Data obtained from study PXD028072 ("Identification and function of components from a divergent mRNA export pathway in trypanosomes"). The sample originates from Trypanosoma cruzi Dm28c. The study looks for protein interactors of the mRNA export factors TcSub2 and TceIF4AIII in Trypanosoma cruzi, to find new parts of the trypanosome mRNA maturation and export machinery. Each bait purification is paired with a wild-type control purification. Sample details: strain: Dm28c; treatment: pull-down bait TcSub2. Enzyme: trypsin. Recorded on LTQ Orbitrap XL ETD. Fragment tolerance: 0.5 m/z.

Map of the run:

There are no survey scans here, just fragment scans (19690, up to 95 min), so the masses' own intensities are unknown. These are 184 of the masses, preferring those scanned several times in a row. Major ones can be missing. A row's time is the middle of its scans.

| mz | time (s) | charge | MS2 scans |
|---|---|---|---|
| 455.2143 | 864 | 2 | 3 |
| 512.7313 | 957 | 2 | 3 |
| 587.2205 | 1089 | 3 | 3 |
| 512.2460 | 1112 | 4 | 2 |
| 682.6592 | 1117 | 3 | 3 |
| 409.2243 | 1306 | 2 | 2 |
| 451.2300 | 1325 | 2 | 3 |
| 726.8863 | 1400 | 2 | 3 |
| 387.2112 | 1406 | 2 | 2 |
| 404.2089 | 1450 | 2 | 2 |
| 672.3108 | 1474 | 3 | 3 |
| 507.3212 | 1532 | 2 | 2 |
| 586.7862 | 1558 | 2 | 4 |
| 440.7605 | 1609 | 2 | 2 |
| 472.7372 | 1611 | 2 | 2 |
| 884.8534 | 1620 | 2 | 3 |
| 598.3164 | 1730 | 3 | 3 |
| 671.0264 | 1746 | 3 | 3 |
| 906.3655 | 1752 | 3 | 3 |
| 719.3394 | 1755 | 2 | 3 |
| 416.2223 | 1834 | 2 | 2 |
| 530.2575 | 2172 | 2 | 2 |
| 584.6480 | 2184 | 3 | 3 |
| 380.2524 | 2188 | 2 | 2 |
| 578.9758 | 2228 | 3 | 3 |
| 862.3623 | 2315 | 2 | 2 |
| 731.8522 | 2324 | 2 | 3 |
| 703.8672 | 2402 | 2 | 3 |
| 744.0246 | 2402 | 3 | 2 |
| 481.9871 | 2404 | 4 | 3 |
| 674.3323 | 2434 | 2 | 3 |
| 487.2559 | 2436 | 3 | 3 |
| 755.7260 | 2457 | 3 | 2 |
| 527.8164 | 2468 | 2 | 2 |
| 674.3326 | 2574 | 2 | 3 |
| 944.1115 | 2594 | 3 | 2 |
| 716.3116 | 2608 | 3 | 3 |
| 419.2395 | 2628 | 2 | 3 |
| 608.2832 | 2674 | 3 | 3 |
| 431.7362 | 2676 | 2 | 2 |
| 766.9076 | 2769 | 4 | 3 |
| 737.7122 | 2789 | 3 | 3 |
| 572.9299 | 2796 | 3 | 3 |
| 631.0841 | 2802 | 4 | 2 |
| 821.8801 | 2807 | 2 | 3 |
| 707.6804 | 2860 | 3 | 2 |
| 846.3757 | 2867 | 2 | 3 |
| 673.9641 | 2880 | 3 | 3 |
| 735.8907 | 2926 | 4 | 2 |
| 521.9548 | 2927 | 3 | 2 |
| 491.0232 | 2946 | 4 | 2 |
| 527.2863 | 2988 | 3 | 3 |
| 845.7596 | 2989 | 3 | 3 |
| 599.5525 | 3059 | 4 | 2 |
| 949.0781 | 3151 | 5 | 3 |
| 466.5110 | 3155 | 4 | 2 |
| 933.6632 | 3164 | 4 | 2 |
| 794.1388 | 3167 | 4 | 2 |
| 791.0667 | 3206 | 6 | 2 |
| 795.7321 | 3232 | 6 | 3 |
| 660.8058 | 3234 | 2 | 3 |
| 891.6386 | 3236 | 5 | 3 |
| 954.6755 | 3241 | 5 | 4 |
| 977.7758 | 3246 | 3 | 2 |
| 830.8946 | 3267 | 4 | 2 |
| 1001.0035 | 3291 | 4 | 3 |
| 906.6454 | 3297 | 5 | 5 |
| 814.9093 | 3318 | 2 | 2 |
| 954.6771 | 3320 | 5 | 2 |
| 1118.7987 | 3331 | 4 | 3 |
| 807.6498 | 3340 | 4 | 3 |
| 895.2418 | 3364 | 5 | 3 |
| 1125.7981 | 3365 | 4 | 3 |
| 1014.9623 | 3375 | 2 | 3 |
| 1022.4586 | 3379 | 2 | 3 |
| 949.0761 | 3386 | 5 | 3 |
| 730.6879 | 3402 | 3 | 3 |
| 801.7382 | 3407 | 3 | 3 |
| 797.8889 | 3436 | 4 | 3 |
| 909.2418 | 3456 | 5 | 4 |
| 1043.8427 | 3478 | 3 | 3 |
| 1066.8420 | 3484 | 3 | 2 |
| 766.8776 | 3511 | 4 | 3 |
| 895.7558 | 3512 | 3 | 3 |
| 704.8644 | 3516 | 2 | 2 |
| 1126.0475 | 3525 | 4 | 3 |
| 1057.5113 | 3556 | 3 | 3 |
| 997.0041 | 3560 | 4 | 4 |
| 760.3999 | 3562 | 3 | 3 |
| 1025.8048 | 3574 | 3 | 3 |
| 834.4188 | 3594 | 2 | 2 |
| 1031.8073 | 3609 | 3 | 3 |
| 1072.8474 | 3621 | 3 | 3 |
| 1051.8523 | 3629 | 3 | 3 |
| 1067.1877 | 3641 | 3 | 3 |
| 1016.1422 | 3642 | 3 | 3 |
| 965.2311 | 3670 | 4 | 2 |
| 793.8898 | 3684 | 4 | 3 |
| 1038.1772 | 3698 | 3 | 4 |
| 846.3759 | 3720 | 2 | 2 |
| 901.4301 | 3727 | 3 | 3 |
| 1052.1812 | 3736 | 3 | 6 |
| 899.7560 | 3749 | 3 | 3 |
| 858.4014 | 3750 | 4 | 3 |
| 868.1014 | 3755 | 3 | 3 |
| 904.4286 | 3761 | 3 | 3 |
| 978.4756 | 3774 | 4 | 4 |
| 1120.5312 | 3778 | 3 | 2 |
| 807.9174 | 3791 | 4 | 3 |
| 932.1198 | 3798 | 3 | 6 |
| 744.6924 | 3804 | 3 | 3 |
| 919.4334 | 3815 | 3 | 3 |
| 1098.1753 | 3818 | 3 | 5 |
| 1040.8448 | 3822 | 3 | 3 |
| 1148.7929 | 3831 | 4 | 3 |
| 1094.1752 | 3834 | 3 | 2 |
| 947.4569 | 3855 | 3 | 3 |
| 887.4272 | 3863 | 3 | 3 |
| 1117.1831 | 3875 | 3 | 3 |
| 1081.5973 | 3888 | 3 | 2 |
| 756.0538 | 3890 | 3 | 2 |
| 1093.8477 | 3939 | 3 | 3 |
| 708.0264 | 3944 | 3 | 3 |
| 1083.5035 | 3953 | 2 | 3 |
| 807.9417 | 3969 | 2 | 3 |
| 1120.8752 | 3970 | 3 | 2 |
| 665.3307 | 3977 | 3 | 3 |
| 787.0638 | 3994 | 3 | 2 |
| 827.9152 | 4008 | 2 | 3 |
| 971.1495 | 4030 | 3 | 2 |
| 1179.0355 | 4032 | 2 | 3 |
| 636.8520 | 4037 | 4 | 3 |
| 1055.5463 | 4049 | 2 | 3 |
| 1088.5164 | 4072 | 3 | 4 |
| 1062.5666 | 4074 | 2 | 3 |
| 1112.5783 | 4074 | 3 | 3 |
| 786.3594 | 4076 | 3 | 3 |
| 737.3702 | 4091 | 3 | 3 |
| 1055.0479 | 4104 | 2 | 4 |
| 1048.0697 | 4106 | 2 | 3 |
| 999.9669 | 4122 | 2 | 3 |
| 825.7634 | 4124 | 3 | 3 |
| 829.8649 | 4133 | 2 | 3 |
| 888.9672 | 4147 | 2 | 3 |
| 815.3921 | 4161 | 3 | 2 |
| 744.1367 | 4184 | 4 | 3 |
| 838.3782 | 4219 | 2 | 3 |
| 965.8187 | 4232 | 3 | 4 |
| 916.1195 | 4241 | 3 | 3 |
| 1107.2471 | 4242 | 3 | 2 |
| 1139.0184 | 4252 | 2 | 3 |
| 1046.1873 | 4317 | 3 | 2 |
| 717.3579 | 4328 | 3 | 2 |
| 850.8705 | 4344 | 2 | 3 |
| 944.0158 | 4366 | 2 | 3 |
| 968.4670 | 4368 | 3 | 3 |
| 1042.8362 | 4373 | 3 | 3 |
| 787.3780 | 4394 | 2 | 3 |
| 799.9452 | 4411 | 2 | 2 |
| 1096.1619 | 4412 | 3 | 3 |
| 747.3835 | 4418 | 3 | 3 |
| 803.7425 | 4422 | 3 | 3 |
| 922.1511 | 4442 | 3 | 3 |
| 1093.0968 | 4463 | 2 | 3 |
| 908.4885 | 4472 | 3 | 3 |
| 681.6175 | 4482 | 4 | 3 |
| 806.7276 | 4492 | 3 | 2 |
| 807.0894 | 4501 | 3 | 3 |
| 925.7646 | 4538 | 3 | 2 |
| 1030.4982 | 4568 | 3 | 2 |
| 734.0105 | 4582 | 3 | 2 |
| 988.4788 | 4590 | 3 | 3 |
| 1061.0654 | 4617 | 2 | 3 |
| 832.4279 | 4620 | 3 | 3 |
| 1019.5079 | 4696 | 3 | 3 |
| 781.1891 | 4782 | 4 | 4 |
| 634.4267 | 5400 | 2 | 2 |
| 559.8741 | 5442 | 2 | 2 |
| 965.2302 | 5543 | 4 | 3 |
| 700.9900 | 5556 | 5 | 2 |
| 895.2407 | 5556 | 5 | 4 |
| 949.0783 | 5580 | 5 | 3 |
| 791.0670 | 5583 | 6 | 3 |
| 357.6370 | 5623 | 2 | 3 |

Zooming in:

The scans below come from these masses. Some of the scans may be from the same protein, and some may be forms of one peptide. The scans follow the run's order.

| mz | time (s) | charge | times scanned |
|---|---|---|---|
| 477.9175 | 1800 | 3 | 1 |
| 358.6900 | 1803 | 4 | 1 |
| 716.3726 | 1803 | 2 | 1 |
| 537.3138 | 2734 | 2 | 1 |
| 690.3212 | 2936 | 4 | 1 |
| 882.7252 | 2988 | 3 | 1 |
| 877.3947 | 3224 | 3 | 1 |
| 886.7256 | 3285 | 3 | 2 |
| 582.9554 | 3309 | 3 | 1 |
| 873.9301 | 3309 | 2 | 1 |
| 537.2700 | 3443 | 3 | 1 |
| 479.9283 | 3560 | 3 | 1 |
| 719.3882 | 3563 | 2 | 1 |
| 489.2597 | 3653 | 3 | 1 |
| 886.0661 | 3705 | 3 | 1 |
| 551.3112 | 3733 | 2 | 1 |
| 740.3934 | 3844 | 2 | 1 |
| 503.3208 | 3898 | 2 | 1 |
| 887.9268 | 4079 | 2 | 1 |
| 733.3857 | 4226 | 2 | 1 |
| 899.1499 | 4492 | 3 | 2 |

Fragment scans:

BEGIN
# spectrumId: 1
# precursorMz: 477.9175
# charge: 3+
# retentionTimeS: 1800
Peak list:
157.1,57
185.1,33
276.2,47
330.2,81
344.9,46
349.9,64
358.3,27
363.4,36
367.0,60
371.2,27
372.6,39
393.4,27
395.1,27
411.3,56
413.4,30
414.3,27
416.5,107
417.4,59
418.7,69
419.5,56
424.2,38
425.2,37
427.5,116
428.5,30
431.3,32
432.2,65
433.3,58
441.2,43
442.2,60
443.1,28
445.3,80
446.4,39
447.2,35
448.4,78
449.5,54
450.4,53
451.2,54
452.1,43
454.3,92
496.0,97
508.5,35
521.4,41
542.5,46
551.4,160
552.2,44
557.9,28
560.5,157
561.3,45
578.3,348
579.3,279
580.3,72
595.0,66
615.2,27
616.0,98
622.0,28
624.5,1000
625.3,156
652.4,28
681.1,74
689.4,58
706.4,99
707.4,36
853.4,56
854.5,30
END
Putative IDs: {"ALKEHFQGYGGPK": "99%"}
Source protein: Uncharacterized protein (C4B63_268g10, A0A2V2UI68)
Annotated peaks: 185.1: b(2) | 358.3: y(4) | 416.5: y(11)^3 | 427.5: y(8)^2 | 442.2: b(4) | 454.3: y(12)^3 | 496.0: y(9)^2 | 521.4: y(5) | 551.4: y(10)-18^2 or a(5) | 560.5: y(10)^2 | 578.3: y(6) | 624.5: y(11)^2 | 706.4: y(7) | 707.4: y(7) iso1 | 853.4: y(8)

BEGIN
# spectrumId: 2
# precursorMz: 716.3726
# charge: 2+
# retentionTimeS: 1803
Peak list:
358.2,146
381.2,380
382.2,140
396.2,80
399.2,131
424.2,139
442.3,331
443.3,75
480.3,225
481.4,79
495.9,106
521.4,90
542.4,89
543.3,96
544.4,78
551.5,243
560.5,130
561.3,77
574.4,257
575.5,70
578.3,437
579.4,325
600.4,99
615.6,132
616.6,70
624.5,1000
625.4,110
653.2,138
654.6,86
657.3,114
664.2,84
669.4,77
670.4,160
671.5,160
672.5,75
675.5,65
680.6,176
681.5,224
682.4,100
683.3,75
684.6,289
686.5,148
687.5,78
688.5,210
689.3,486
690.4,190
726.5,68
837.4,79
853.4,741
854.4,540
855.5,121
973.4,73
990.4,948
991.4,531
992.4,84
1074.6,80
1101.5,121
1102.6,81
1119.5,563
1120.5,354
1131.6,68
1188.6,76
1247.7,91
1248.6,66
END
Same neutral mass as scan 1, at another charge and at about the same time. Shared peaks include scan 1's b(4), y(4), y(5), y(6), y(8), y(9)^2, y(10)^2 and y(11)^2.
Putative IDs: {"ALKEHFQGYGGPK": "99%"}
Source protein: Uncharacterized protein (C4B63_268g10, A0A2V2UI68)
Annotated peaks: 358.2: y(4) | 424.2: b(4)-18 | 442.3: b(4) | 443.3: b(4) iso1 | 495.9: y(9)^2 | 521.4: y(5) | 551.5: y(10)-18^2 or a(5) | 560.5: y(10)^2 | 578.3: y(6) | 624.5: y(11)^2 | 689.3: y(7)-17 | 690.4: y(7)-17 iso1 | 726.5: b(6) | 837.4: b(7)-17 | 853.4: y(8) | 973.4: y(9)-17 | 990.4: y(9) | 991.4: y(9) iso1 | 1074.6: b(9) | 1119.5: y(10) | 1120.5: y(10) iso1 | 1131.6: b(10) | 1188.6: b(11) | 1247.7: y(11) | 1248.6: y(11) iso1

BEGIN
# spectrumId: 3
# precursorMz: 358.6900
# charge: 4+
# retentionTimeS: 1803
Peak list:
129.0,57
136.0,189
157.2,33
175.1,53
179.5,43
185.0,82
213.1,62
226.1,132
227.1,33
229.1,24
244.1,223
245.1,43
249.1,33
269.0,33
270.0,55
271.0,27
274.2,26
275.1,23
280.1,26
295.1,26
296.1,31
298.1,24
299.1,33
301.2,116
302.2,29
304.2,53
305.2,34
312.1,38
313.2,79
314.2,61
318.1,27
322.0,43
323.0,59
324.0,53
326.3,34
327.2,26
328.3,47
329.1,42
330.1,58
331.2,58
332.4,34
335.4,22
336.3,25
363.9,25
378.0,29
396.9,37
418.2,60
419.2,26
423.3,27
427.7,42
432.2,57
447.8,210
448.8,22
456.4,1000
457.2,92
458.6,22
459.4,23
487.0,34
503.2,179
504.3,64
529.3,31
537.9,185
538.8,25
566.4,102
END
Putative IDs: {"ALKEHFQGYGGPK": "99%"}
Source protein: Uncharacterized protein (C4B63_268g10, A0A2V2UI68)
Annotated peaks: 136.0: imm Y | 185.0: b(2) | 226.1: y(2)-18 | 244.1: y(2) | 301.2: y(3) | 313.2: b(3) | 456.4: b(8)^2 | 503.2: y(5)-18 | 504.3: y(5)-18 iso1 | 537.9: b(9)^2 | 566.4: b(10)^2

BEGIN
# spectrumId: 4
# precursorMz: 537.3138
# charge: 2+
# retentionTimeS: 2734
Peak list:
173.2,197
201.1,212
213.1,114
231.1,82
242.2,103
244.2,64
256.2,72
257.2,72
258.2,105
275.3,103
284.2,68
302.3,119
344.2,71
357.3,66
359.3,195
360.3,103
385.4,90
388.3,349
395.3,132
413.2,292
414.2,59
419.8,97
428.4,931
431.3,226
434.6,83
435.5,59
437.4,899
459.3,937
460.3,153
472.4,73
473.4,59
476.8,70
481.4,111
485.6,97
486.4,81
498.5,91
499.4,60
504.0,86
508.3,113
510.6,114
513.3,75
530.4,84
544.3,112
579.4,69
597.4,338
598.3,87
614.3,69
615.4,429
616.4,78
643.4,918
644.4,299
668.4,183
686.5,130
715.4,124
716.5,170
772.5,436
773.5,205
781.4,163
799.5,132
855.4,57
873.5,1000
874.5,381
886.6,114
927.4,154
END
Putative IDs: {"SLTEIAALQK": "99%"}
Source protein: Uncharacterized protein (C4B63_268g10, A0A2V2UI68)
Annotated peaks: 173.2: a(2) | 201.1: b(2) | 257.2: y(2)-18 | 258.2: y(2)-17 | 275.3: y(2) | 284.2: b(3)-18 | 302.3: b(3) | 388.3: y(3) | 413.2: b(4)-18 | 431.3: b(4) | 437.4: y(8)^2 | 459.3: y(4) | 460.3: y(4) iso1 | 513.3: y(5)-17 | 530.4: y(5) | 544.3: b(5) | 597.4: b(6)-18 | 598.3: b(6)-18 iso1 | 615.4: b(6) | 616.4: b(6) iso1 | 643.4: y(6) | 644.4: y(6) iso1 | 668.4: b(7)-18 | 686.5: b(7) | 772.5: y(7) | 773.5: y(7) iso1 | 799.5: b(8) | 855.4: y(8)-18 | 873.5: y(8) | 874.5: y(8) iso1 | 927.4: b(9)

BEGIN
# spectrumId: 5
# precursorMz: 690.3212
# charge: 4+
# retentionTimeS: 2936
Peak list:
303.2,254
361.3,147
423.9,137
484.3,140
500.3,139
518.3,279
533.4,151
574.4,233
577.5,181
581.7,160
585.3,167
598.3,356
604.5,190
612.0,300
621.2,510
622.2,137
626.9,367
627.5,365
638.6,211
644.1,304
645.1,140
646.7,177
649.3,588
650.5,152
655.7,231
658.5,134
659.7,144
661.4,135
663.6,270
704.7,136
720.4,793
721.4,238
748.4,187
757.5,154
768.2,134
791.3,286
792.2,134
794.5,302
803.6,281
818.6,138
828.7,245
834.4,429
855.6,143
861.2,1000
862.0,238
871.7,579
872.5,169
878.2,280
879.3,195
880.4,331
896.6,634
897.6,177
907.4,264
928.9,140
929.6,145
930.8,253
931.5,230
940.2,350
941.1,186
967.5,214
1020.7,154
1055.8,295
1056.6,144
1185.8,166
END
Putative IDs: {"KAFEAWLC[Carbamidomethyl]RPTSSADASC[Carbamidomethyl]AMEIEK": "99%"}
Source protein: Uncharacterized protein (C4B63_268g10, A0A2V2UI68)
Annotated peaks: 423.9: b(7)^2 | 484.3: y(8)^2 | 500.3: y(4)-18 | 518.3: y(4) | 577.5: y(10)^2 | 598.3: b(16)^3 | 649.3: y(5) | 650.5: y(5) iso1 | 720.4: y(6) | 721.4: y(6) iso1 | 768.2: b(13)^2 | 794.5: b(14)-18^2 | 803.6: b(14)^2 | 861.2: b(15)^2 | 880.4: y(7) | 896.6: b(16)^2 | 940.2: b(17)^2 | 967.5: y(8) | 1055.8: b(19)^2 | 1185.8: b(21)^2

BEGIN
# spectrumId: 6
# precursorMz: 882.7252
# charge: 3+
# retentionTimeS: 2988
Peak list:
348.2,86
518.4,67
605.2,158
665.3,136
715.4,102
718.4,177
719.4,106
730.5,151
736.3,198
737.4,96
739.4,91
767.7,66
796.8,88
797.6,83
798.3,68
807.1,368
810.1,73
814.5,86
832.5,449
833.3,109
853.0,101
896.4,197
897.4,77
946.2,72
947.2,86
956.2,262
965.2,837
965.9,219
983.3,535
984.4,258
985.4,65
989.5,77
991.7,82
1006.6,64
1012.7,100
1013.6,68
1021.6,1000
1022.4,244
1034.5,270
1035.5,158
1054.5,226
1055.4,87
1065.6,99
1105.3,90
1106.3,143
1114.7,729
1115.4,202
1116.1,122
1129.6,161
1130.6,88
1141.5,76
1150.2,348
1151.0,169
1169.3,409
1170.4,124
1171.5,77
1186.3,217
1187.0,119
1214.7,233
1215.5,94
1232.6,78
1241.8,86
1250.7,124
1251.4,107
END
Putative IDs: {"AFEAWLC[Carbamidomethyl]RPTSSADASC[Carbamidomethyl]AM[Oxidation]EIEK": "99%"}
Source protein: Uncharacterized protein (C4B63_268g10, A0A2V2UI68)
Annotated peaks: 348.2: b(3) | 518.4: y(4) | 605.2: b(5) | 665.3: y(5) | 718.4: b(6) | 719.4: b(6) iso1 | 730.5: b(13)-18^2 | 736.3: y(6) | 737.4: y(6) iso1 | 739.4: b(13)^2 | 796.8: b(14)^2 | 807.1: y(15)^2 | 810.1: y(21)^3 | 832.5: b(15)^2 | 896.4: y(7) | 897.4: y(7) iso1 | 965.2: y(17)^2 | 983.3: y(8) | 984.4: y(8) iso1 | 991.7: b(18)^2 | 1021.6: y(18)^2 | 1034.5: b(8) | 1035.5: b(8) iso1 | 1054.5: y(9) | 1055.4: y(9) iso1 | 1114.7: y(19)^2 | 1129.6: b(20)^2 | 1150.2: y(20)^2 | 1169.3: y(10) | 1170.4: y(10) iso1 | 1186.3: b(21)^2 | 1214.7: y(21)^2 | 1232.6: b(10) | 1250.7: b(22)^2

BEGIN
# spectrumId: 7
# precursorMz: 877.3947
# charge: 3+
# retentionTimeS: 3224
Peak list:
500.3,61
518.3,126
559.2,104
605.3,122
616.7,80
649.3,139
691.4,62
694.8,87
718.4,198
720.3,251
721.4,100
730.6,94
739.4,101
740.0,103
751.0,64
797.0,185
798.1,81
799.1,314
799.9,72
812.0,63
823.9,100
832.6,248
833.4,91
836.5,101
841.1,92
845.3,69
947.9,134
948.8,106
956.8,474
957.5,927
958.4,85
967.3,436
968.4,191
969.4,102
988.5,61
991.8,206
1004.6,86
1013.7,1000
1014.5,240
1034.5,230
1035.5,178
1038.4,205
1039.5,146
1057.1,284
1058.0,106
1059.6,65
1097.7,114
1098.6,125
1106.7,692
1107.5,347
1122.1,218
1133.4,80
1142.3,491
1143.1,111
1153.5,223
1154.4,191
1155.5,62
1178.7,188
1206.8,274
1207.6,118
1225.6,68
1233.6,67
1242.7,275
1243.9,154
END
Compared with scan 6, the neutral mass is about 15.99 Da lighter. The peaks in common include that scan's b(5), b(6), b(8), b(13)^2, b(14)^2, b(15)^2 and y(4). Shifted by that mass, divided by the ion's charge: that scan's b(22)^2 to 1242.7, y(5) to 649.3, y(6) to 720.3, y(8) to 967.3, y(9) to 1038.4.
Putative IDs: {"AFEAWLC[Carbamidomethyl]RPTSSADASC[Carbamidomethyl]AMEIEK": "99%"}
Source protein: Uncharacterized protein (C4B63_268g10, A0A2V2UI68)
Annotated peaks: 500.3: y(4)-18 | 518.3: y(4) | 605.3: b(5) | 649.3: y(5) | 694.8: b(12)-18^2 | 718.4: b(6) | 720.3: y(6) | 721.4: y(6) iso1 | 739.4: b(13)^2 | 797.0: b(14)^2 | 799.1: y(15)^2 | 832.6: b(15)^2 | 956.8: y(17)^2 | 967.3: y(8) | 968.4: y(8) iso1 | 1013.7: y(18)^2 | 1034.5: b(8) | 1035.5: b(8) iso1 | 1038.4: y(9) | 1039.5: y(9) iso1 | 1057.1: b(19)^2 | 1106.7: y(19)^2 | 1142.3: y(20)^2 | 1153.5: y(10) | 1154.4: y(10) iso1 | 1206.8: y(21)^2 | 1233.6: b(22)-18^2 | 1242.7: b(22)^2

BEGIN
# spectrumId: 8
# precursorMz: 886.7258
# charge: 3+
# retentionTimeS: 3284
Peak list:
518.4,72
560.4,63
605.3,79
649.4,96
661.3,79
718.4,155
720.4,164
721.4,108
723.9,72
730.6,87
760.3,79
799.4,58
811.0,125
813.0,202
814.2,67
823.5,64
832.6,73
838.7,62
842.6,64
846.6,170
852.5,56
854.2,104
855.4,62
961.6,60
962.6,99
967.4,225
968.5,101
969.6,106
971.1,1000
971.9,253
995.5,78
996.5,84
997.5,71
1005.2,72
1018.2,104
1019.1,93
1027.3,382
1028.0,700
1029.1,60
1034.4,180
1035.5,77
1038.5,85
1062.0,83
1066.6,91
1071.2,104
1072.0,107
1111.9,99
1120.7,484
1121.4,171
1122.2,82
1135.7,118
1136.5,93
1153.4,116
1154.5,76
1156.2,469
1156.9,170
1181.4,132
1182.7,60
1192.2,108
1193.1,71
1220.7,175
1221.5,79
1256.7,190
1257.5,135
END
Putative IDs: {"AFEAWLC[Carbamidomethyl]RPTSS[Formyl]ADASC[Carbamidomethyl]AMEIEK": "30%", "AFEAWLC[Carbamidomethyl]RPTS[Formyl]SADASC[Carbamidomethyl]AMEIEK": "30%", "AFEAWLC[Carbamidomethyl]RPT[Formyl]SSADASC[Carbamidomethyl]AMEIEK": "20%", "anything else": "20%"}
Source protein: Uncharacterized protein (C4B63_268g10, A0A2V2UI68)
Annotated peaks (first sequence): 605.3: b(5) | 649.4: y(5) | 661.3: y(12)-18^2 | 718.4: b(6) | 720.4: y(6) | 811.0: b(14)^2 | 813.0: y(15)^2 | 846.6: b(15)^2 | 967.4: y(8) | 968.5: y(8) iso1 | 971.1: y(17)^2 | 996.5: b(18)-18^2 | 1027.3: y(18)^2 | 1034.4: b(8) | 1035.5: b(8) iso1 | 1038.5: y(9) | 1062.0: b(19)-18^2 | 1071.2: b(19)^2 | 1120.7: y(19)^2 | 1135.7: b(20)^2 | 1153.4: y(10) | 1154.5: y(10) iso1 | 1156.2: y(20)^2 | 1192.2: b(21)^2 | 1220.7: y(21)^2 | 1256.7: b(22)^2

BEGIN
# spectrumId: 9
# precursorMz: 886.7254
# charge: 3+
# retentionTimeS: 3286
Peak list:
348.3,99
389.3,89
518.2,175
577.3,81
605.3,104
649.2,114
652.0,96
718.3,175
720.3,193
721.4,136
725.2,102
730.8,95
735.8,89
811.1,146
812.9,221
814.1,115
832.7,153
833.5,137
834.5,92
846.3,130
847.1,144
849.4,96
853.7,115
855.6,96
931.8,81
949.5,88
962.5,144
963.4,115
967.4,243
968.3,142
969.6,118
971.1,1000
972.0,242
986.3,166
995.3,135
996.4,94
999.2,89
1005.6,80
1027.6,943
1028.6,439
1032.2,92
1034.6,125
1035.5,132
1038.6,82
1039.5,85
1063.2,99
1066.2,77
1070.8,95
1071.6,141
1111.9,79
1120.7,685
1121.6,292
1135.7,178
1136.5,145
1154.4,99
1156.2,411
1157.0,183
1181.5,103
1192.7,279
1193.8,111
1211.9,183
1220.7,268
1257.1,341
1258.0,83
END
Putative IDs: {"AFEAWLC[Carbamidomethyl]RPTS[Formyl]SADASC[Carbamidomethyl]AMEIEK": "30%", "AFEAWLC[Carbamidomethyl]RPTSS[Formyl]ADASC[Carbamidomethyl]AMEIEK": "30%", "AFEAWLC[Carbamidomethyl]RPT[Formyl]SSADASC[Carbamidomethyl]AMEIEK": "20%", "anything else": "20%"}
Source protein: Uncharacterized protein (C4B63_268g10, A0A2V2UI68)
Annotated peaks (first sequence): 348.3: b(3) | 389.3: y(3) | 518.2: y(4) | 577.3: y(10)^2 or a(5) | 605.3: b(5) | 649.2: y(5) | 718.3: b(6) | 720.3: y(6) | 811.1: b(14)^2 | 812.9: y(15)^2 | 846.3: b(15)^2 | 967.4: y(8) | 968.3: y(8) iso1 | 971.1: y(17)^2 | 1005.6: b(18)^2 | 1027.6: y(18)^2 | 1034.6: b(8) | 1038.6: y(9) | 1070.8: b(19)^2 | 1120.7: y(19)^2 | 1135.7: b(20)^2 | 1156.2: y(20)^2 | 1220.7: y(21)^2

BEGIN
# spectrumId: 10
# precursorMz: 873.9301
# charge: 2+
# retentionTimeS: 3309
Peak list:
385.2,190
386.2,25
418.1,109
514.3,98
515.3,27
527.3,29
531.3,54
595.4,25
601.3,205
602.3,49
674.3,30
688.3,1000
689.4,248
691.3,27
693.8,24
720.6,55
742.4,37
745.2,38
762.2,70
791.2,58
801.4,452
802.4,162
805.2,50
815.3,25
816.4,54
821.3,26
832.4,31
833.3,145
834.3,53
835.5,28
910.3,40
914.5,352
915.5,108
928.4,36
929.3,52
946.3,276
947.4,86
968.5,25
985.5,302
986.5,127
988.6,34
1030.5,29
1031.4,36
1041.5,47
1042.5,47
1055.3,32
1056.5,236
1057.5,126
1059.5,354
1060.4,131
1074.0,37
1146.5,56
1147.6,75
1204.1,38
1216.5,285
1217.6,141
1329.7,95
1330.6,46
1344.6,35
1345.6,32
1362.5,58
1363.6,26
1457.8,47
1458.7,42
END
Putative IDs: {"C[Carbamidomethyl]EQLC[Carbamidomethyl]AALISSEPLR": "99%"}
Source protein: Uncharacterized protein (C4B63_268g10, A0A2V2UI68)
Annotated peaks: 385.2: y(3) | 386.2: y(3) iso1 | 418.1: b(3) | 514.3: y(4) | 515.3: y(4) iso1 | 531.3: b(4) | 601.3: y(5) | 602.3: y(5) iso1 | 674.3: b(5)-17 | 688.3: y(6) | 689.4: y(6) iso1 | 691.3: b(5) | 745.2: b(6)-17 | 762.2: b(6) | 801.4: y(7) | 802.4: y(7) iso1 | 815.3: b(7)-18 | 816.4: b(7)-17 | 833.3: b(7) | 834.3: b(7) iso1 | 914.5: y(8) | 915.5: y(8) iso1 | 928.4: b(8)-18 | 929.3: b(8)-17 | 946.3: b(8) | 947.4: b(8) iso1 | 968.5: y(9)-17 | 985.5: y(9) | 986.5: y(9) iso1 | 1031.4: a(9) | 1041.5: b(9)-18 | 1042.5: b(9)-17 | 1056.5: y(10) | 1057.5: y(10) iso1 | 1059.5: b(9) | 1060.4: b(9) iso1 | 1146.5: b(10) | 1216.5: y(11) or b(11)-17 | 1329.7: y(12) | 1330.6: y(12) iso1 | 1344.6: b(12)-18 | 1362.5: b(12) | 1363.6: b(12) iso1 | 1457.8: y(13) | 1458.7: y(13) iso1

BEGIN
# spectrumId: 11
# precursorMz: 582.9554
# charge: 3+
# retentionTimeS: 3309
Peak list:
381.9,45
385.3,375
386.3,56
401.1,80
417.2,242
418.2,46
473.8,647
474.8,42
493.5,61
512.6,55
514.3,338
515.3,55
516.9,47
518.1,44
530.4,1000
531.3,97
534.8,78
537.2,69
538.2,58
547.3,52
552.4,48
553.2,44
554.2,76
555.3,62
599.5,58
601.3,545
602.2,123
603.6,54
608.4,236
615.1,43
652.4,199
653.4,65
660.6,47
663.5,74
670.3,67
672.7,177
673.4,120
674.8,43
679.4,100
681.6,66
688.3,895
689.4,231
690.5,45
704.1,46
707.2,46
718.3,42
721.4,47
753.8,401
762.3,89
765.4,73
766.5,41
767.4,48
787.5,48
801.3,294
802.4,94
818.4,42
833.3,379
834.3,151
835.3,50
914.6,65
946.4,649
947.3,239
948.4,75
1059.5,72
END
The same neutral mass as scan 10, at another charge and at about the same time. The peaks in common include that scan's b(8), b(9), y(3), y(4), y(5), y(6), y(7) and y(8).
Putative IDs: {"C[Carbamidomethyl]EQLC[Carbamidomethyl]AALISSEPLR": "99%"}
Source protein: Uncharacterized protein (C4B63_268g10, A0A2V2UI68)
Annotated peaks: 385.3: y(3) | 386.3: y(3) iso1 | 401.1: y(7)^2 or b(3)-17 | 417.2: b(7)^2 | 473.8: b(8)^2 | 514.3: y(4) | 515.3: y(4) iso1 | 530.4: b(9)^2 | 601.3: y(5) | 602.2: y(5) iso1 | 608.4: b(11)-18^2 | 670.3: y(6)-18 | 672.7: b(12)-18^2 | 688.3: y(6) | 689.4: y(6) iso1 | 762.3: b(6) | 801.3: y(7) | 802.4: y(7) iso1 | 833.3: b(7) | 834.3: b(7) iso1 | 914.6: y(8) | 946.4: b(8) | 947.3: b(8) iso1 | 1059.5: b(9)

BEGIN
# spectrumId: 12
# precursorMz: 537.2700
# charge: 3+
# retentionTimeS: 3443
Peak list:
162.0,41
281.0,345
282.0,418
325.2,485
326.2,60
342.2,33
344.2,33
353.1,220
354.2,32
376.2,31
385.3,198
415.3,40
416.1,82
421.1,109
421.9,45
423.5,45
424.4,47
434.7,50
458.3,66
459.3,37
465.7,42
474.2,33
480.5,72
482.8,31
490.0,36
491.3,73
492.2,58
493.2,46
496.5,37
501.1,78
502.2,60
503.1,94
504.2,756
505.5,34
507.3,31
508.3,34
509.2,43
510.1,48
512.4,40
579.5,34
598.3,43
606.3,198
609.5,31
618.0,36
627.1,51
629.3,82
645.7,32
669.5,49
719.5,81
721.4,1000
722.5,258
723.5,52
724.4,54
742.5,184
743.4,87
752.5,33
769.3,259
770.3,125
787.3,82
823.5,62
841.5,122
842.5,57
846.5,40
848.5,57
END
Putative IDs: {"ATEVLDLVYS[Formyl]SEQK": "50%", "ATEVLDLVYSS[Formyl]EQK": "35%", "anything else": "15%"}
Source protein: Uncharacterized protein (C4B63_268g10, A0A2V2UI68)
Annotated peaks (first sequence): 385.3: y(6)^2 | 421.1: b(8)^2 | 474.2: y(4)-17 | 503.1: b(9)^2 | 606.3: y(5) | 629.3: b(6) | 719.5: y(12)^2 | 724.4: b(7)-18 | 742.5: b(7) | 743.4: b(7) iso1 | 769.3: y(6) | 770.3: y(6) iso1 | 823.5: b(8)-18 | 841.5: b(8) | 842.5: b(8) iso1

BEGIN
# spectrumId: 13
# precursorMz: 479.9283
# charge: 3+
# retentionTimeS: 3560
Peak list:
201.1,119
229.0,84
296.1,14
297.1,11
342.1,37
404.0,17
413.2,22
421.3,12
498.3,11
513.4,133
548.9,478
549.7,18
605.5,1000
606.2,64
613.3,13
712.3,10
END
Putative IDs: {"DLLALAEVDVSHR": "99%"}
Source protein: Uncharacterized protein (C4B63_268g10, A0A2V2UI68)
Annotated peaks: 201.1: a(2) | 229.0: b(2) | 342.1: b(3) | 413.2: b(4) | 498.3: y(4) | 513.4: y(9)^2 | 548.9: y(10)^2 | 605.5: y(11)^2 | 613.3: y(5) | 712.3: y(6)

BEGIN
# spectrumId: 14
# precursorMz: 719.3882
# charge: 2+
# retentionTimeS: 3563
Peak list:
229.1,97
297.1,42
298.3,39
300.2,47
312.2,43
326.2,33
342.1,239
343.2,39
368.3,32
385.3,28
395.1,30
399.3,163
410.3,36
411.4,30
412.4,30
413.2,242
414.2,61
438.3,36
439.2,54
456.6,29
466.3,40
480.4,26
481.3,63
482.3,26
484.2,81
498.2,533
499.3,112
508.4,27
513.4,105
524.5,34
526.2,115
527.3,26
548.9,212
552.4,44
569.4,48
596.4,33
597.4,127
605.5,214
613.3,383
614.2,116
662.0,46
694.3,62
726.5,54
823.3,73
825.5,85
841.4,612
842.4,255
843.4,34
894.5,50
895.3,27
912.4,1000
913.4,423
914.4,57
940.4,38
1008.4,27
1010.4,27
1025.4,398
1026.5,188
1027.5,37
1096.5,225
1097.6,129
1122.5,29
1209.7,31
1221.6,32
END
The same neutral mass as scan 13, in a different charge state and at about the same time. Recurring here: that scan's b(2), b(3), b(4), y(4), y(5), y(9)^2, y(10)^2 and y(11)^2.
Putative IDs: {"DLLALAEVDVSHR": "99%"}
Source protein: Uncharacterized protein (C4B63_268g10, A0A2V2UI68)
Annotated peaks: 229.1: b(2) | 312.2: y(2) | 342.1: b(3) | 385.3: a(4) | 399.3: y(3) | 413.2: b(4) | 414.2: b(4) iso1 | 498.2: y(4) | 499.3: y(4) iso1 | 508.4: b(5)-18 | 513.4: y(9)^2 | 526.2: b(5) | 527.3: b(5) iso1 | 548.9: y(10)^2 | 569.4: a(6) | 597.4: b(6) | 605.5: y(11)^2 | 613.3: y(5) | 614.2: y(5) iso1 | 662.0: y(12)^2 | 694.3: y(6)-18 | 726.5: b(7) | 825.5: b(8) | 841.4: y(7) | 842.4: y(7) iso1 | 894.5: y(8)-18 | 895.3: y(8)-18 iso1 | 912.4: y(8) | 913.4: y(8) iso1 | 940.4: b(9) | 1008.4: y(9)-17 | 1025.4: y(9) | 1026.5: y(9) iso1 | 1096.5: y(10) | 1097.6: y(10) iso1 | 1209.7: y(11)

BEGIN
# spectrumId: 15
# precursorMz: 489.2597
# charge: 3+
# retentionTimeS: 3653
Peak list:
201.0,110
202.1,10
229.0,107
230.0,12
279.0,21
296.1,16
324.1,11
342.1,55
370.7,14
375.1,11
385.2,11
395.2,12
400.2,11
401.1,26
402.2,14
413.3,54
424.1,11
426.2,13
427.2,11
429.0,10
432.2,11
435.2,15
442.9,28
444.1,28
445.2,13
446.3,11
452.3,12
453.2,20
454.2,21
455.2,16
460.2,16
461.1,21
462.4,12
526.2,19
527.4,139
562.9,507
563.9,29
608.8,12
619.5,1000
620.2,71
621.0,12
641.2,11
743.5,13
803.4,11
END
Against scan 13, the neutral mass is about 27.99 Da heavier. Shared peaks include scan 13's b(2) and b(3). Shifted by that mass, divided by the ion's charge: scan 13's y(9)^2 to 527.4, y(10)^2 to 562.9, y(11)^2 to 619.5.
Putative IDs: {"DLLALAEVDVS[Formyl]HR": "85%", "anything else": "15%"}
Source protein: Uncharacterized protein (C4B63_268g10, A0A2V2UI68)
Annotated peaks: 201.0: a(2) | 229.0: b(2) | 342.1: b(3) | 527.4: y(9)^2 | 562.9: y(10)^2 | 619.5: y(11)^2

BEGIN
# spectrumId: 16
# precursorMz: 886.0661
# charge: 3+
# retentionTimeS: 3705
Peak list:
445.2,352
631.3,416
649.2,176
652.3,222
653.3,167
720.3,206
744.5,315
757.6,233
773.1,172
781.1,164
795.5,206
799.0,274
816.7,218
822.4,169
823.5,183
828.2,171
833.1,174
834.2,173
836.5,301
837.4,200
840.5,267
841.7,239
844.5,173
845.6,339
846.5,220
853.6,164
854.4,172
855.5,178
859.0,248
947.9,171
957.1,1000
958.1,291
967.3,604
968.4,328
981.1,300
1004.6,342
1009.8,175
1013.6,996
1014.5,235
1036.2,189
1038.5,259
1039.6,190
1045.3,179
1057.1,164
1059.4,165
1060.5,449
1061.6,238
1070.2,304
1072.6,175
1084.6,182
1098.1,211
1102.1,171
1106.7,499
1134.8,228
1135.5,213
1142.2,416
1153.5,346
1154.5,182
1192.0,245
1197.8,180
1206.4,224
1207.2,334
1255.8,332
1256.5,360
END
Against scan 7, the neutral mass is about 26.01 Da heavier. The peaks in common include scan 7's y(8), y(9), y(10), y(15)^2, y(17)^2, y(18)^2, y(19)^2 and y(20)^2. Moved by the same mass, divided by the ion's charge: scan 7's b(5) to 631.3, b(8) to 1060.5, b(15)^2 to 845.6, b(19)^2 to 1070.2, b(22)^2 to 1255.8.
Putative IDs: {"[Delta:H(2)C(2)]-AFEAWLC[Carbamidomethyl]RPTSSADASC[Carbamidomethyl]AMEIEK": "90%"}
Source protein: Uncharacterized protein (C4B63_268g10, A0A2V2UI68)
Annotated peaks: 445.2: b(4) | 631.3: b(5) | 649.2: y(5) | 720.3: y(6) | 799.0: y(15)^2 | 836.5: b(15)-18^2 | 845.6: b(15)^2 | 957.1: y(17)^2 | 967.3: y(8) | 968.4: y(8) iso1 | 1004.6: b(18)^2 | 1013.6: y(18)^2 | 1038.5: y(9) | 1039.6: y(9) iso1 | 1060.5: b(8) | 1061.6: b(8) iso1 | 1070.2: b(19)^2 | 1106.7: y(19)^2 | 1134.8: b(20)^2 | 1135.5: y(10)-18 | 1142.2: y(20)^2 | 1153.5: y(10) | 1154.5: y(10) iso1 | 1255.8: b(22)^2

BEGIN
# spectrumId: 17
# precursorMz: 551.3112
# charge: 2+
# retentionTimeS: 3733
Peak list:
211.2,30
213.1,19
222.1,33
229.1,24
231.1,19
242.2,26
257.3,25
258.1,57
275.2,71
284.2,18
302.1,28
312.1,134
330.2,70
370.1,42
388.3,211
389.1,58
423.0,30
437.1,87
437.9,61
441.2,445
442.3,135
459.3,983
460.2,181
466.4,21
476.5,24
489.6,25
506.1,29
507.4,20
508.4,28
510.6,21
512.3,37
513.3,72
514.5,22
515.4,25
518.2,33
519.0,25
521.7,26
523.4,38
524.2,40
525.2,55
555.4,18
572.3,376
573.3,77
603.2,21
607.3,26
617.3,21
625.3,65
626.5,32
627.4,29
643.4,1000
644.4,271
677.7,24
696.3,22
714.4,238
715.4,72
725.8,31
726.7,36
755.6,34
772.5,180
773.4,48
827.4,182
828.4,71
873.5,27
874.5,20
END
Compared with scan 4, the neutral mass is about 27.99 Da heavier. The peaks in common include that scan's y(2), y(3), y(4), y(6), y(7) and y(8). Shifted by that mass: scan 4's b(2) to 229.1, b(3) to 330.2, b(5) to 572.3, b(7) to 714.4, b(8) to 827.4.
Putative IDs: {"[Formyl]-SLTEIAALQK": "90%"}
Source protein: Uncharacterized protein (C4B63_268g10, A0A2V2UI68)
Annotated peaks: 211.2: b(2)-18 | 229.1: b(2) | 258.1: y(2)-17 | 275.2: y(2) | 302.1: a(3) | 312.1: b(3)-18 | 330.2: b(3) | 388.3: y(3) | 389.1: y(3) iso1 | 441.2: b(4)-18 | 459.3: y(4) | 460.2: y(4) iso1 | 512.3: y(5)-18 | 513.3: y(5)-17 | 514.5: y(5)-17 iso1 | 572.3: b(5) | 573.3: b(5) iso1 | 625.3: b(6)-18 | 626.5: b(6)-18 iso1 | 643.4: y(6) | 644.4: y(6) iso1 | 696.3: b(7)-18 | 714.4: b(7) | 715.4: b(7) iso1 | 772.5: y(7) | 773.4: y(7) iso1 | 827.4: b(8) | 828.4: b(8) iso1 | 873.5: y(8)

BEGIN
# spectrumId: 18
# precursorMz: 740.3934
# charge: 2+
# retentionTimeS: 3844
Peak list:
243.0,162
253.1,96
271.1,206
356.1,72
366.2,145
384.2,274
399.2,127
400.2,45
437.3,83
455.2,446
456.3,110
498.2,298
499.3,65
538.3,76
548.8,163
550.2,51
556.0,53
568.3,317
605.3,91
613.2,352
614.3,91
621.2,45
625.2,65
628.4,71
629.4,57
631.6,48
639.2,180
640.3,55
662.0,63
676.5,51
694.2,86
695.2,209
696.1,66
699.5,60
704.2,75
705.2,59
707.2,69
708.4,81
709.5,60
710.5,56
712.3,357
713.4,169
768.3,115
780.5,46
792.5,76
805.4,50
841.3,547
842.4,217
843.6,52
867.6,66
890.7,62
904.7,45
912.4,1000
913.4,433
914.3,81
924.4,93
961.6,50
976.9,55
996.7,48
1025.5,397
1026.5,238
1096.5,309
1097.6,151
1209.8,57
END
Compared with scan 13, this peptide measures about 42.01 Da heavier. Shared peaks include that scan's y(4), y(5), y(6), y(10)^2 and y(11)^2. Shifted by that mass: that scan's b(2) to 271.1, b(3) to 384.2, b(4) to 455.2.
Putative IDs: {"[Acetyl]-DLLALAEVDVSHR": "85%", "anything else": "15%"}
Source protein: Uncharacterized protein (C4B63_268g10, A0A2V2UI68)
Annotated peaks: 243.0: a(2) | 253.1: b(2)-18 | 271.1: b(2) | 356.1: a(3) | 366.2: b(3)-18 | 384.2: b(3) | 399.2: y(3) | 400.2: y(3) iso1 | 437.3: b(4)-18 | 455.2: b(4) | 456.3: b(4) iso1 | 498.2: y(4) | 499.3: y(4) iso1 | 548.8: y(10)^2 | 550.2: b(5)-18 | 568.3: b(5) | 605.3: y(11)^2 | 613.2: y(5) | 614.3: y(5) iso1 | 621.2: b(6)-18 | 639.2: b(6) | 640.3: b(6) iso1 | 662.0: y(12)^2 | 695.2: y(6)-17 | 696.1: y(6)-17 iso1 | 712.3: y(6) | 713.4: y(6) iso1 | 768.3: b(7) | 841.3: y(7) | 842.4: y(7) iso1 | 867.6: b(8) | 912.4: y(8) | 913.4: y(8) iso1 | 1025.5: y(9) | 1026.5: y(9) iso1 | 1096.5: y(10) | 1097.6: y(10) iso1

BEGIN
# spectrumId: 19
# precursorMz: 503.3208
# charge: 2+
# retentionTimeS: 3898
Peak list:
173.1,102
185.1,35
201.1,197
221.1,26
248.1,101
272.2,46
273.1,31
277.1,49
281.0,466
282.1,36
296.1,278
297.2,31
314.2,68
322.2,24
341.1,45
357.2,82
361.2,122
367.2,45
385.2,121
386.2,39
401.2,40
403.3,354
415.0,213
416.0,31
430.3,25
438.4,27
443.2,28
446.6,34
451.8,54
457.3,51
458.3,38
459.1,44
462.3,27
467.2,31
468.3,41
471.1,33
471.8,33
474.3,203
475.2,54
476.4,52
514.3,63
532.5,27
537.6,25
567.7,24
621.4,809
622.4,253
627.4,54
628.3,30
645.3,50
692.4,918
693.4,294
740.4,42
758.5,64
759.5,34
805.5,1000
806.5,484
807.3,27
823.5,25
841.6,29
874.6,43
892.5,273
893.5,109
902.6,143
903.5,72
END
Putative IDs: {"LSLAFLLTK": "99%"}
Source protein: Uncharacterized protein (C4B63_268g10, A0A2V2UI68)
Annotated peaks: 173.1: a(2) | 201.1: b(2) | 248.1: y(2) | 296.1: b(3)-18 | 314.2: b(3) | 357.2: a(4) | 361.2: y(3) | 367.2: b(4)-18 | 385.2: b(4) | 386.2: b(4) iso1 | 403.3: y(7)^2 | 457.3: y(4)-17 | 474.3: y(4) | 475.2: y(4) iso1 | 514.3: b(5)-18 | 621.4: y(5) | 622.4: y(5) iso1 | 627.4: b(6)-18 | 628.3: b(6)-18 iso1 | 645.3: b(6) | 692.4: y(6) | 693.4: y(6) iso1 | 740.4: b(7)-18 | 758.5: b(7) | 759.5: b(7) iso1 | 805.5: y(7) | 806.5: y(7) iso1 | 874.6: y(8)-18 | 892.5: y(8) | 893.5: y(8) iso1

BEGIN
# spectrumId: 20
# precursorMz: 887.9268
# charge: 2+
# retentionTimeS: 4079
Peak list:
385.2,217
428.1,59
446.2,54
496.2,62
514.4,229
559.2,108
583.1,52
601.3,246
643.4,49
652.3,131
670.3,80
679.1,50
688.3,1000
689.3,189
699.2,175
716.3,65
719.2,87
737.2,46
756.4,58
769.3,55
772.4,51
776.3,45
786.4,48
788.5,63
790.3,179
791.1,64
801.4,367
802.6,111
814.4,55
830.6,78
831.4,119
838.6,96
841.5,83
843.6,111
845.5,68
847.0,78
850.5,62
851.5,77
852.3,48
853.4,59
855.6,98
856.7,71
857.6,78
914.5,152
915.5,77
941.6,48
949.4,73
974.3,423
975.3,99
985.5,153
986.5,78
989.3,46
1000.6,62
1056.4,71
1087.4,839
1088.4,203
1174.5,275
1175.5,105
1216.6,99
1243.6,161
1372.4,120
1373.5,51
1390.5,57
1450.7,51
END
Compared with scan 10, the neutral mass is about 27.99 Da heavier. The peaks in common include that scan's y(3), y(4), y(5), y(6), y(7), y(8), y(9) and y(10). Shifted by that mass: that scan's b(3) to 446.2, b(4) to 559.2, b(5) to 719.2, b(6) to 790.3, b(8) to 974.3.
Putative IDs: {"[Formyl]-C[Carbamidomethyl]EQLC[Carbamidomethyl]AALISSEPLR": "90%"}
Source protein: Uncharacterized protein (C4B63_268g10, A0A2V2UI68)
Annotated peaks: 385.2: y(3) | 428.1: b(3)-18 | 446.2: b(3) | 496.2: y(4)-18 | 514.4: y(4) | 559.2: b(4) | 601.3: y(5) | 670.3: y(6)-18 | 688.3: y(6) | 689.3: y(6) iso1 | 719.2: b(5) | 772.4: b(6)-18 | 790.3: b(6) | 791.1: b(6) iso1 | 801.4: y(7) | 802.6: y(7) iso1 | 914.5: y(8) | 915.5: y(8) iso1 | 974.3: b(8) | 975.3: b(8) iso1 | 985.5: y(9) | 986.5: y(9) iso1 | 1056.4: y(10) | 1087.4: b(9) | 1088.4: b(9) iso1 | 1174.5: b(10) | 1175.5: b(10) iso1 | 1216.6: y(11) | 1243.6: b(11)-18 | 1390.5: b(12)

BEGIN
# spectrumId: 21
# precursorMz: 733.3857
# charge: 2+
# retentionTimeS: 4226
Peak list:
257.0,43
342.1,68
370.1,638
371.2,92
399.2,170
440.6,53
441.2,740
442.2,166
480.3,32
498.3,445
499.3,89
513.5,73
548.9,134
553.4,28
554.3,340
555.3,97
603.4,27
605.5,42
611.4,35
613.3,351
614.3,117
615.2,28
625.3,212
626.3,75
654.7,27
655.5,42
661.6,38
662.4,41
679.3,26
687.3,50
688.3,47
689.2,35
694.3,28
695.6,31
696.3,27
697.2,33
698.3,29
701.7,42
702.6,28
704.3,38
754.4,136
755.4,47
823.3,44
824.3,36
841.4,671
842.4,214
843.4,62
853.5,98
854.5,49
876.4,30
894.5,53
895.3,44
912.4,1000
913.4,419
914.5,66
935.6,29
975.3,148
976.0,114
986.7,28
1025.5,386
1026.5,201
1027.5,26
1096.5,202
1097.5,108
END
Against scan 13, this peptide measures about 27.99 Da heavier. Shared peaks include scan 13's y(4), y(5), y(10)^2 and y(11)^2. Moved by the same mass: that scan's b(2) to 257.0, b(3) to 370.1, b(4) to 441.2.
Putative IDs: {"[Formyl]-DLLALAEVDVSHR": "90%"}
Source protein: Uncharacterized protein (C4B63_268g10, A0A2V2UI68)
Annotated peaks: 257.0: b(2) | 342.1: a(3) | 370.1: b(3) | 371.2: b(3) iso1 | 399.2: y(3) | 441.2: b(4) | 442.2: b(4) iso1 | 480.3: y(4)-18 | 498.3: y(4) | 499.3: y(4) iso1 | 548.9: y(10)^2 | 554.3: b(5) | 555.3: b(5) iso1 | 605.5: y(11)^2 | 613.3: y(5) | 614.3: y(5) iso1 | 625.3: b(6) | 626.3: b(6) iso1 | 694.3: y(6)-18 | 754.4: b(7) | 755.4: b(7) iso1 | 841.4: y(7) | 842.4: y(7) iso1 | 853.5: b(8) | 854.5: b(8) iso1 | 894.5: y(8)-18 | 912.4: y(8) | 913.4: y(8) iso1 | 1025.5: y(9) | 1026.5: y(9) iso1 | 1096.5: y(10) | 1097.5: y(10) iso1

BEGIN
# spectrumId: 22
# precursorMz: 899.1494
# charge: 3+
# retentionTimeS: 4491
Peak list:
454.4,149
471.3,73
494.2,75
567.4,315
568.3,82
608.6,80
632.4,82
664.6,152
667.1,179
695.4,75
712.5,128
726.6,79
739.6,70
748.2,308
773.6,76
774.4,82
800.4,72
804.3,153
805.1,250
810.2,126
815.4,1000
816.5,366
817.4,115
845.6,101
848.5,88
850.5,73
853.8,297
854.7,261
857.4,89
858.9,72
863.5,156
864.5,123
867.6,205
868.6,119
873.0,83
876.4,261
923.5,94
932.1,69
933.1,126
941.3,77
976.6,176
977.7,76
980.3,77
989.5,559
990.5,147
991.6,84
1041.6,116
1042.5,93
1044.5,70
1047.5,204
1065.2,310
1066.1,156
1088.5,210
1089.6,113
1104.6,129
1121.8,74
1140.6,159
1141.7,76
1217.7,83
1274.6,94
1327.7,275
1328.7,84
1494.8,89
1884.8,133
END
Putative IDs: {"[Acetyl]-LVAQLPQALSTC[Carbamidomethyl]VAIVSSPSAQDGLK": "40%", "anything else": "60%"}
Source protein: Uncharacterized protein (C4B63_268g10, A0A2V2UI68), if the peptide is right
Annotated peaks: 454.4: b(4) | 567.4: b(5) | 568.3: b(5) iso1 | 664.6: b(6) | 712.5: b(13)^2 | 748.2: b(14)^2 | 774.4: b(7)-18 | 804.3: b(15)^2 | 815.4: y(8) | 816.5: y(8) iso1 | 863.5: b(8) | 932.1: b(18)-18^2 | 941.3: b(18)^2 | 976.6: b(9) | 977.7: b(9) iso1 | 989.5: y(10) | 990.5: y(10) iso1 | 1065.2: y(21)^2 | 1088.5: y(11) | 1089.6: y(11) iso1 | 1121.8: y(22)^2 | 1494.8: b(14)

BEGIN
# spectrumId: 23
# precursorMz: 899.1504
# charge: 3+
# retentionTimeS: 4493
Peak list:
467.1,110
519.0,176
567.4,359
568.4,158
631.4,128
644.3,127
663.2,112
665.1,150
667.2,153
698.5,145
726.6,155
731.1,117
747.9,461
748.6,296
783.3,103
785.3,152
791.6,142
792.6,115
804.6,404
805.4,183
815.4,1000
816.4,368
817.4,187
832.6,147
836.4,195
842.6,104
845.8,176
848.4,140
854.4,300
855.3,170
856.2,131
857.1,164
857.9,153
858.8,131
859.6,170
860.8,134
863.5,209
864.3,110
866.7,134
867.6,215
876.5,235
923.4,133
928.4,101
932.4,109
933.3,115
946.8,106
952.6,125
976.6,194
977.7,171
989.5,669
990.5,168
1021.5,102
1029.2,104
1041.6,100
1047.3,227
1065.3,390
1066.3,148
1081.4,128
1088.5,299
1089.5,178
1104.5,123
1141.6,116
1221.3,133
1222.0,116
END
Putative IDs: {"[Acetyl]-LVAQLPQALSTC[Carbamidomethyl]VAIVSSPSAQDGLK": "35%", "anything else": "65%"}
Source protein: Uncharacterized protein (C4B63_268g10, A0A2V2UI68), if the peptide is right
Annotated peaks: 567.4: b(5) | 568.4: b(5) iso1 | 631.4: y(6) | 747.9: b(14)^2 | 804.6: b(15)^2 | 815.4: y(8) | 816.4: y(8) iso1 | 854.4: b(16)^2 | 863.5: b(8) | 952.6: y(19)^2 | 976.6: b(9) | 989.5: y(10) | 990.5: y(10) iso1 | 1065.3: y(21)^2 | 1088.5: y(11) | 1089.5: y(11) iso1 | 1221.3: y(24)^2

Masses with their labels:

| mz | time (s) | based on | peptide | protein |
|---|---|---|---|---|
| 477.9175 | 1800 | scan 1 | ALKEHFQGYGGPK | Uncharacterized protein (A0A2V2UI68) |
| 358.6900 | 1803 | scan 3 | ALKEHFQGYGGPK | Uncharacterized protein (A0A2V2UI68) |
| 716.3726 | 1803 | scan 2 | ALKEHFQGYGGPK | Uncharacterized protein (A0A2V2UI68) |
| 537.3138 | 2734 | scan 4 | SLTEIAALQK | Uncharacterized protein (A0A2V2UI68) |
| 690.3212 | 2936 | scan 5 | KAFEAWLC[Carbamidomethyl]RPTSSADASC[Carbamidomethyl]AMEIEK | Uncharacterized protein (A0A2V2UI68) |
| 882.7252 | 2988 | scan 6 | AFEAWLC[Carbamidomethyl]RPTSSADASC[Carbamidomethyl]AM[Oxidation]EIEK | Uncharacterized protein (A0A2V2UI68) |
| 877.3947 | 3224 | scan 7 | AFEAWLC[Carbamidomethyl]RPTSSADASC[Carbamidomethyl]AMEIEK | Uncharacterized protein (A0A2V2UI68) |
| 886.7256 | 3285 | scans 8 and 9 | AFEAWLC[Carbamidomethyl]RPTSS[Formyl]ADASC[Carbamidomethyl]AMEIEK (site uncertain) | Uncharacterized protein (A0A2V2UI68) |
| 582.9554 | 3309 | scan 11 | C[Carbamidomethyl]EQLC[Carbamidomethyl]AALISSEPLR | Uncharacterized protein (A0A2V2UI68) |
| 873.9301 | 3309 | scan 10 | C[Carbamidomethyl]EQLC[Carbamidomethyl]AALISSEPLR | Uncharacterized protein (A0A2V2UI68) |
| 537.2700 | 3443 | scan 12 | ATEVLDLVYS[Formyl]SEQK (site uncertain) | Uncharacterized protein (A0A2V2UI68) |
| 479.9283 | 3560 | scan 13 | DLLALAEVDVSHR | Uncharacterized protein (A0A2V2UI68) |
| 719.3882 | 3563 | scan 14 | DLLALAEVDVSHR | Uncharacterized protein (A0A2V2UI68) |
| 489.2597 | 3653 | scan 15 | DLLALAEVDVS[Formyl]HR | Uncharacterized protein (A0A2V2UI68) |
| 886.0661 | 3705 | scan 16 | [Delta:H(2)C(2)]-AFEAWLC[Carbamidomethyl]RPTSSADASC[Carbamidomethyl]AMEIEK | Uncharacterized protein (A0A2V2UI68) |
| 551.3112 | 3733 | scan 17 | [Formyl]-SLTEIAALQK | Uncharacterized protein (A0A2V2UI68) |
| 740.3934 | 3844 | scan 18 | [Acetyl]-DLLALAEVDVSHR | Uncharacterized protein (A0A2V2UI68) |
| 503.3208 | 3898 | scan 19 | LSLAFLLTK | Uncharacterized protein (A0A2V2UI68) |
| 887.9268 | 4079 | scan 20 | [Formyl]-C[Carbamidomethyl]EQLC[Carbamidomethyl]AALISSEPLR | Uncharacterized protein (A0A2V2UI68) |
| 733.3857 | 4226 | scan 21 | [Formyl]-DLLALAEVDVSHR | Uncharacterized protein (A0A2V2UI68) |
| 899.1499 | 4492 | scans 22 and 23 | [Acetyl]-LVAQLPQALSTC[Carbamidomethyl]VAIVSSPSAQDGLK (only a guess) | Uncharacterized protein (A0A2V2UI68), if the peptide is right |

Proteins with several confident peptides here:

- Scans 1, 2, 3, 4, 5, 6, 7, 8, 9, 10, 11, 12, 13, 14, 15, 16, 17, 18, 19, 20 and 21: 8 peptides of Uncharacterized protein (C4B63_268g10, A0A2V2UI68). These scans cover residues 196-270 and 277-299 of its 553 residues. Scans 22 and 23 may belong here too.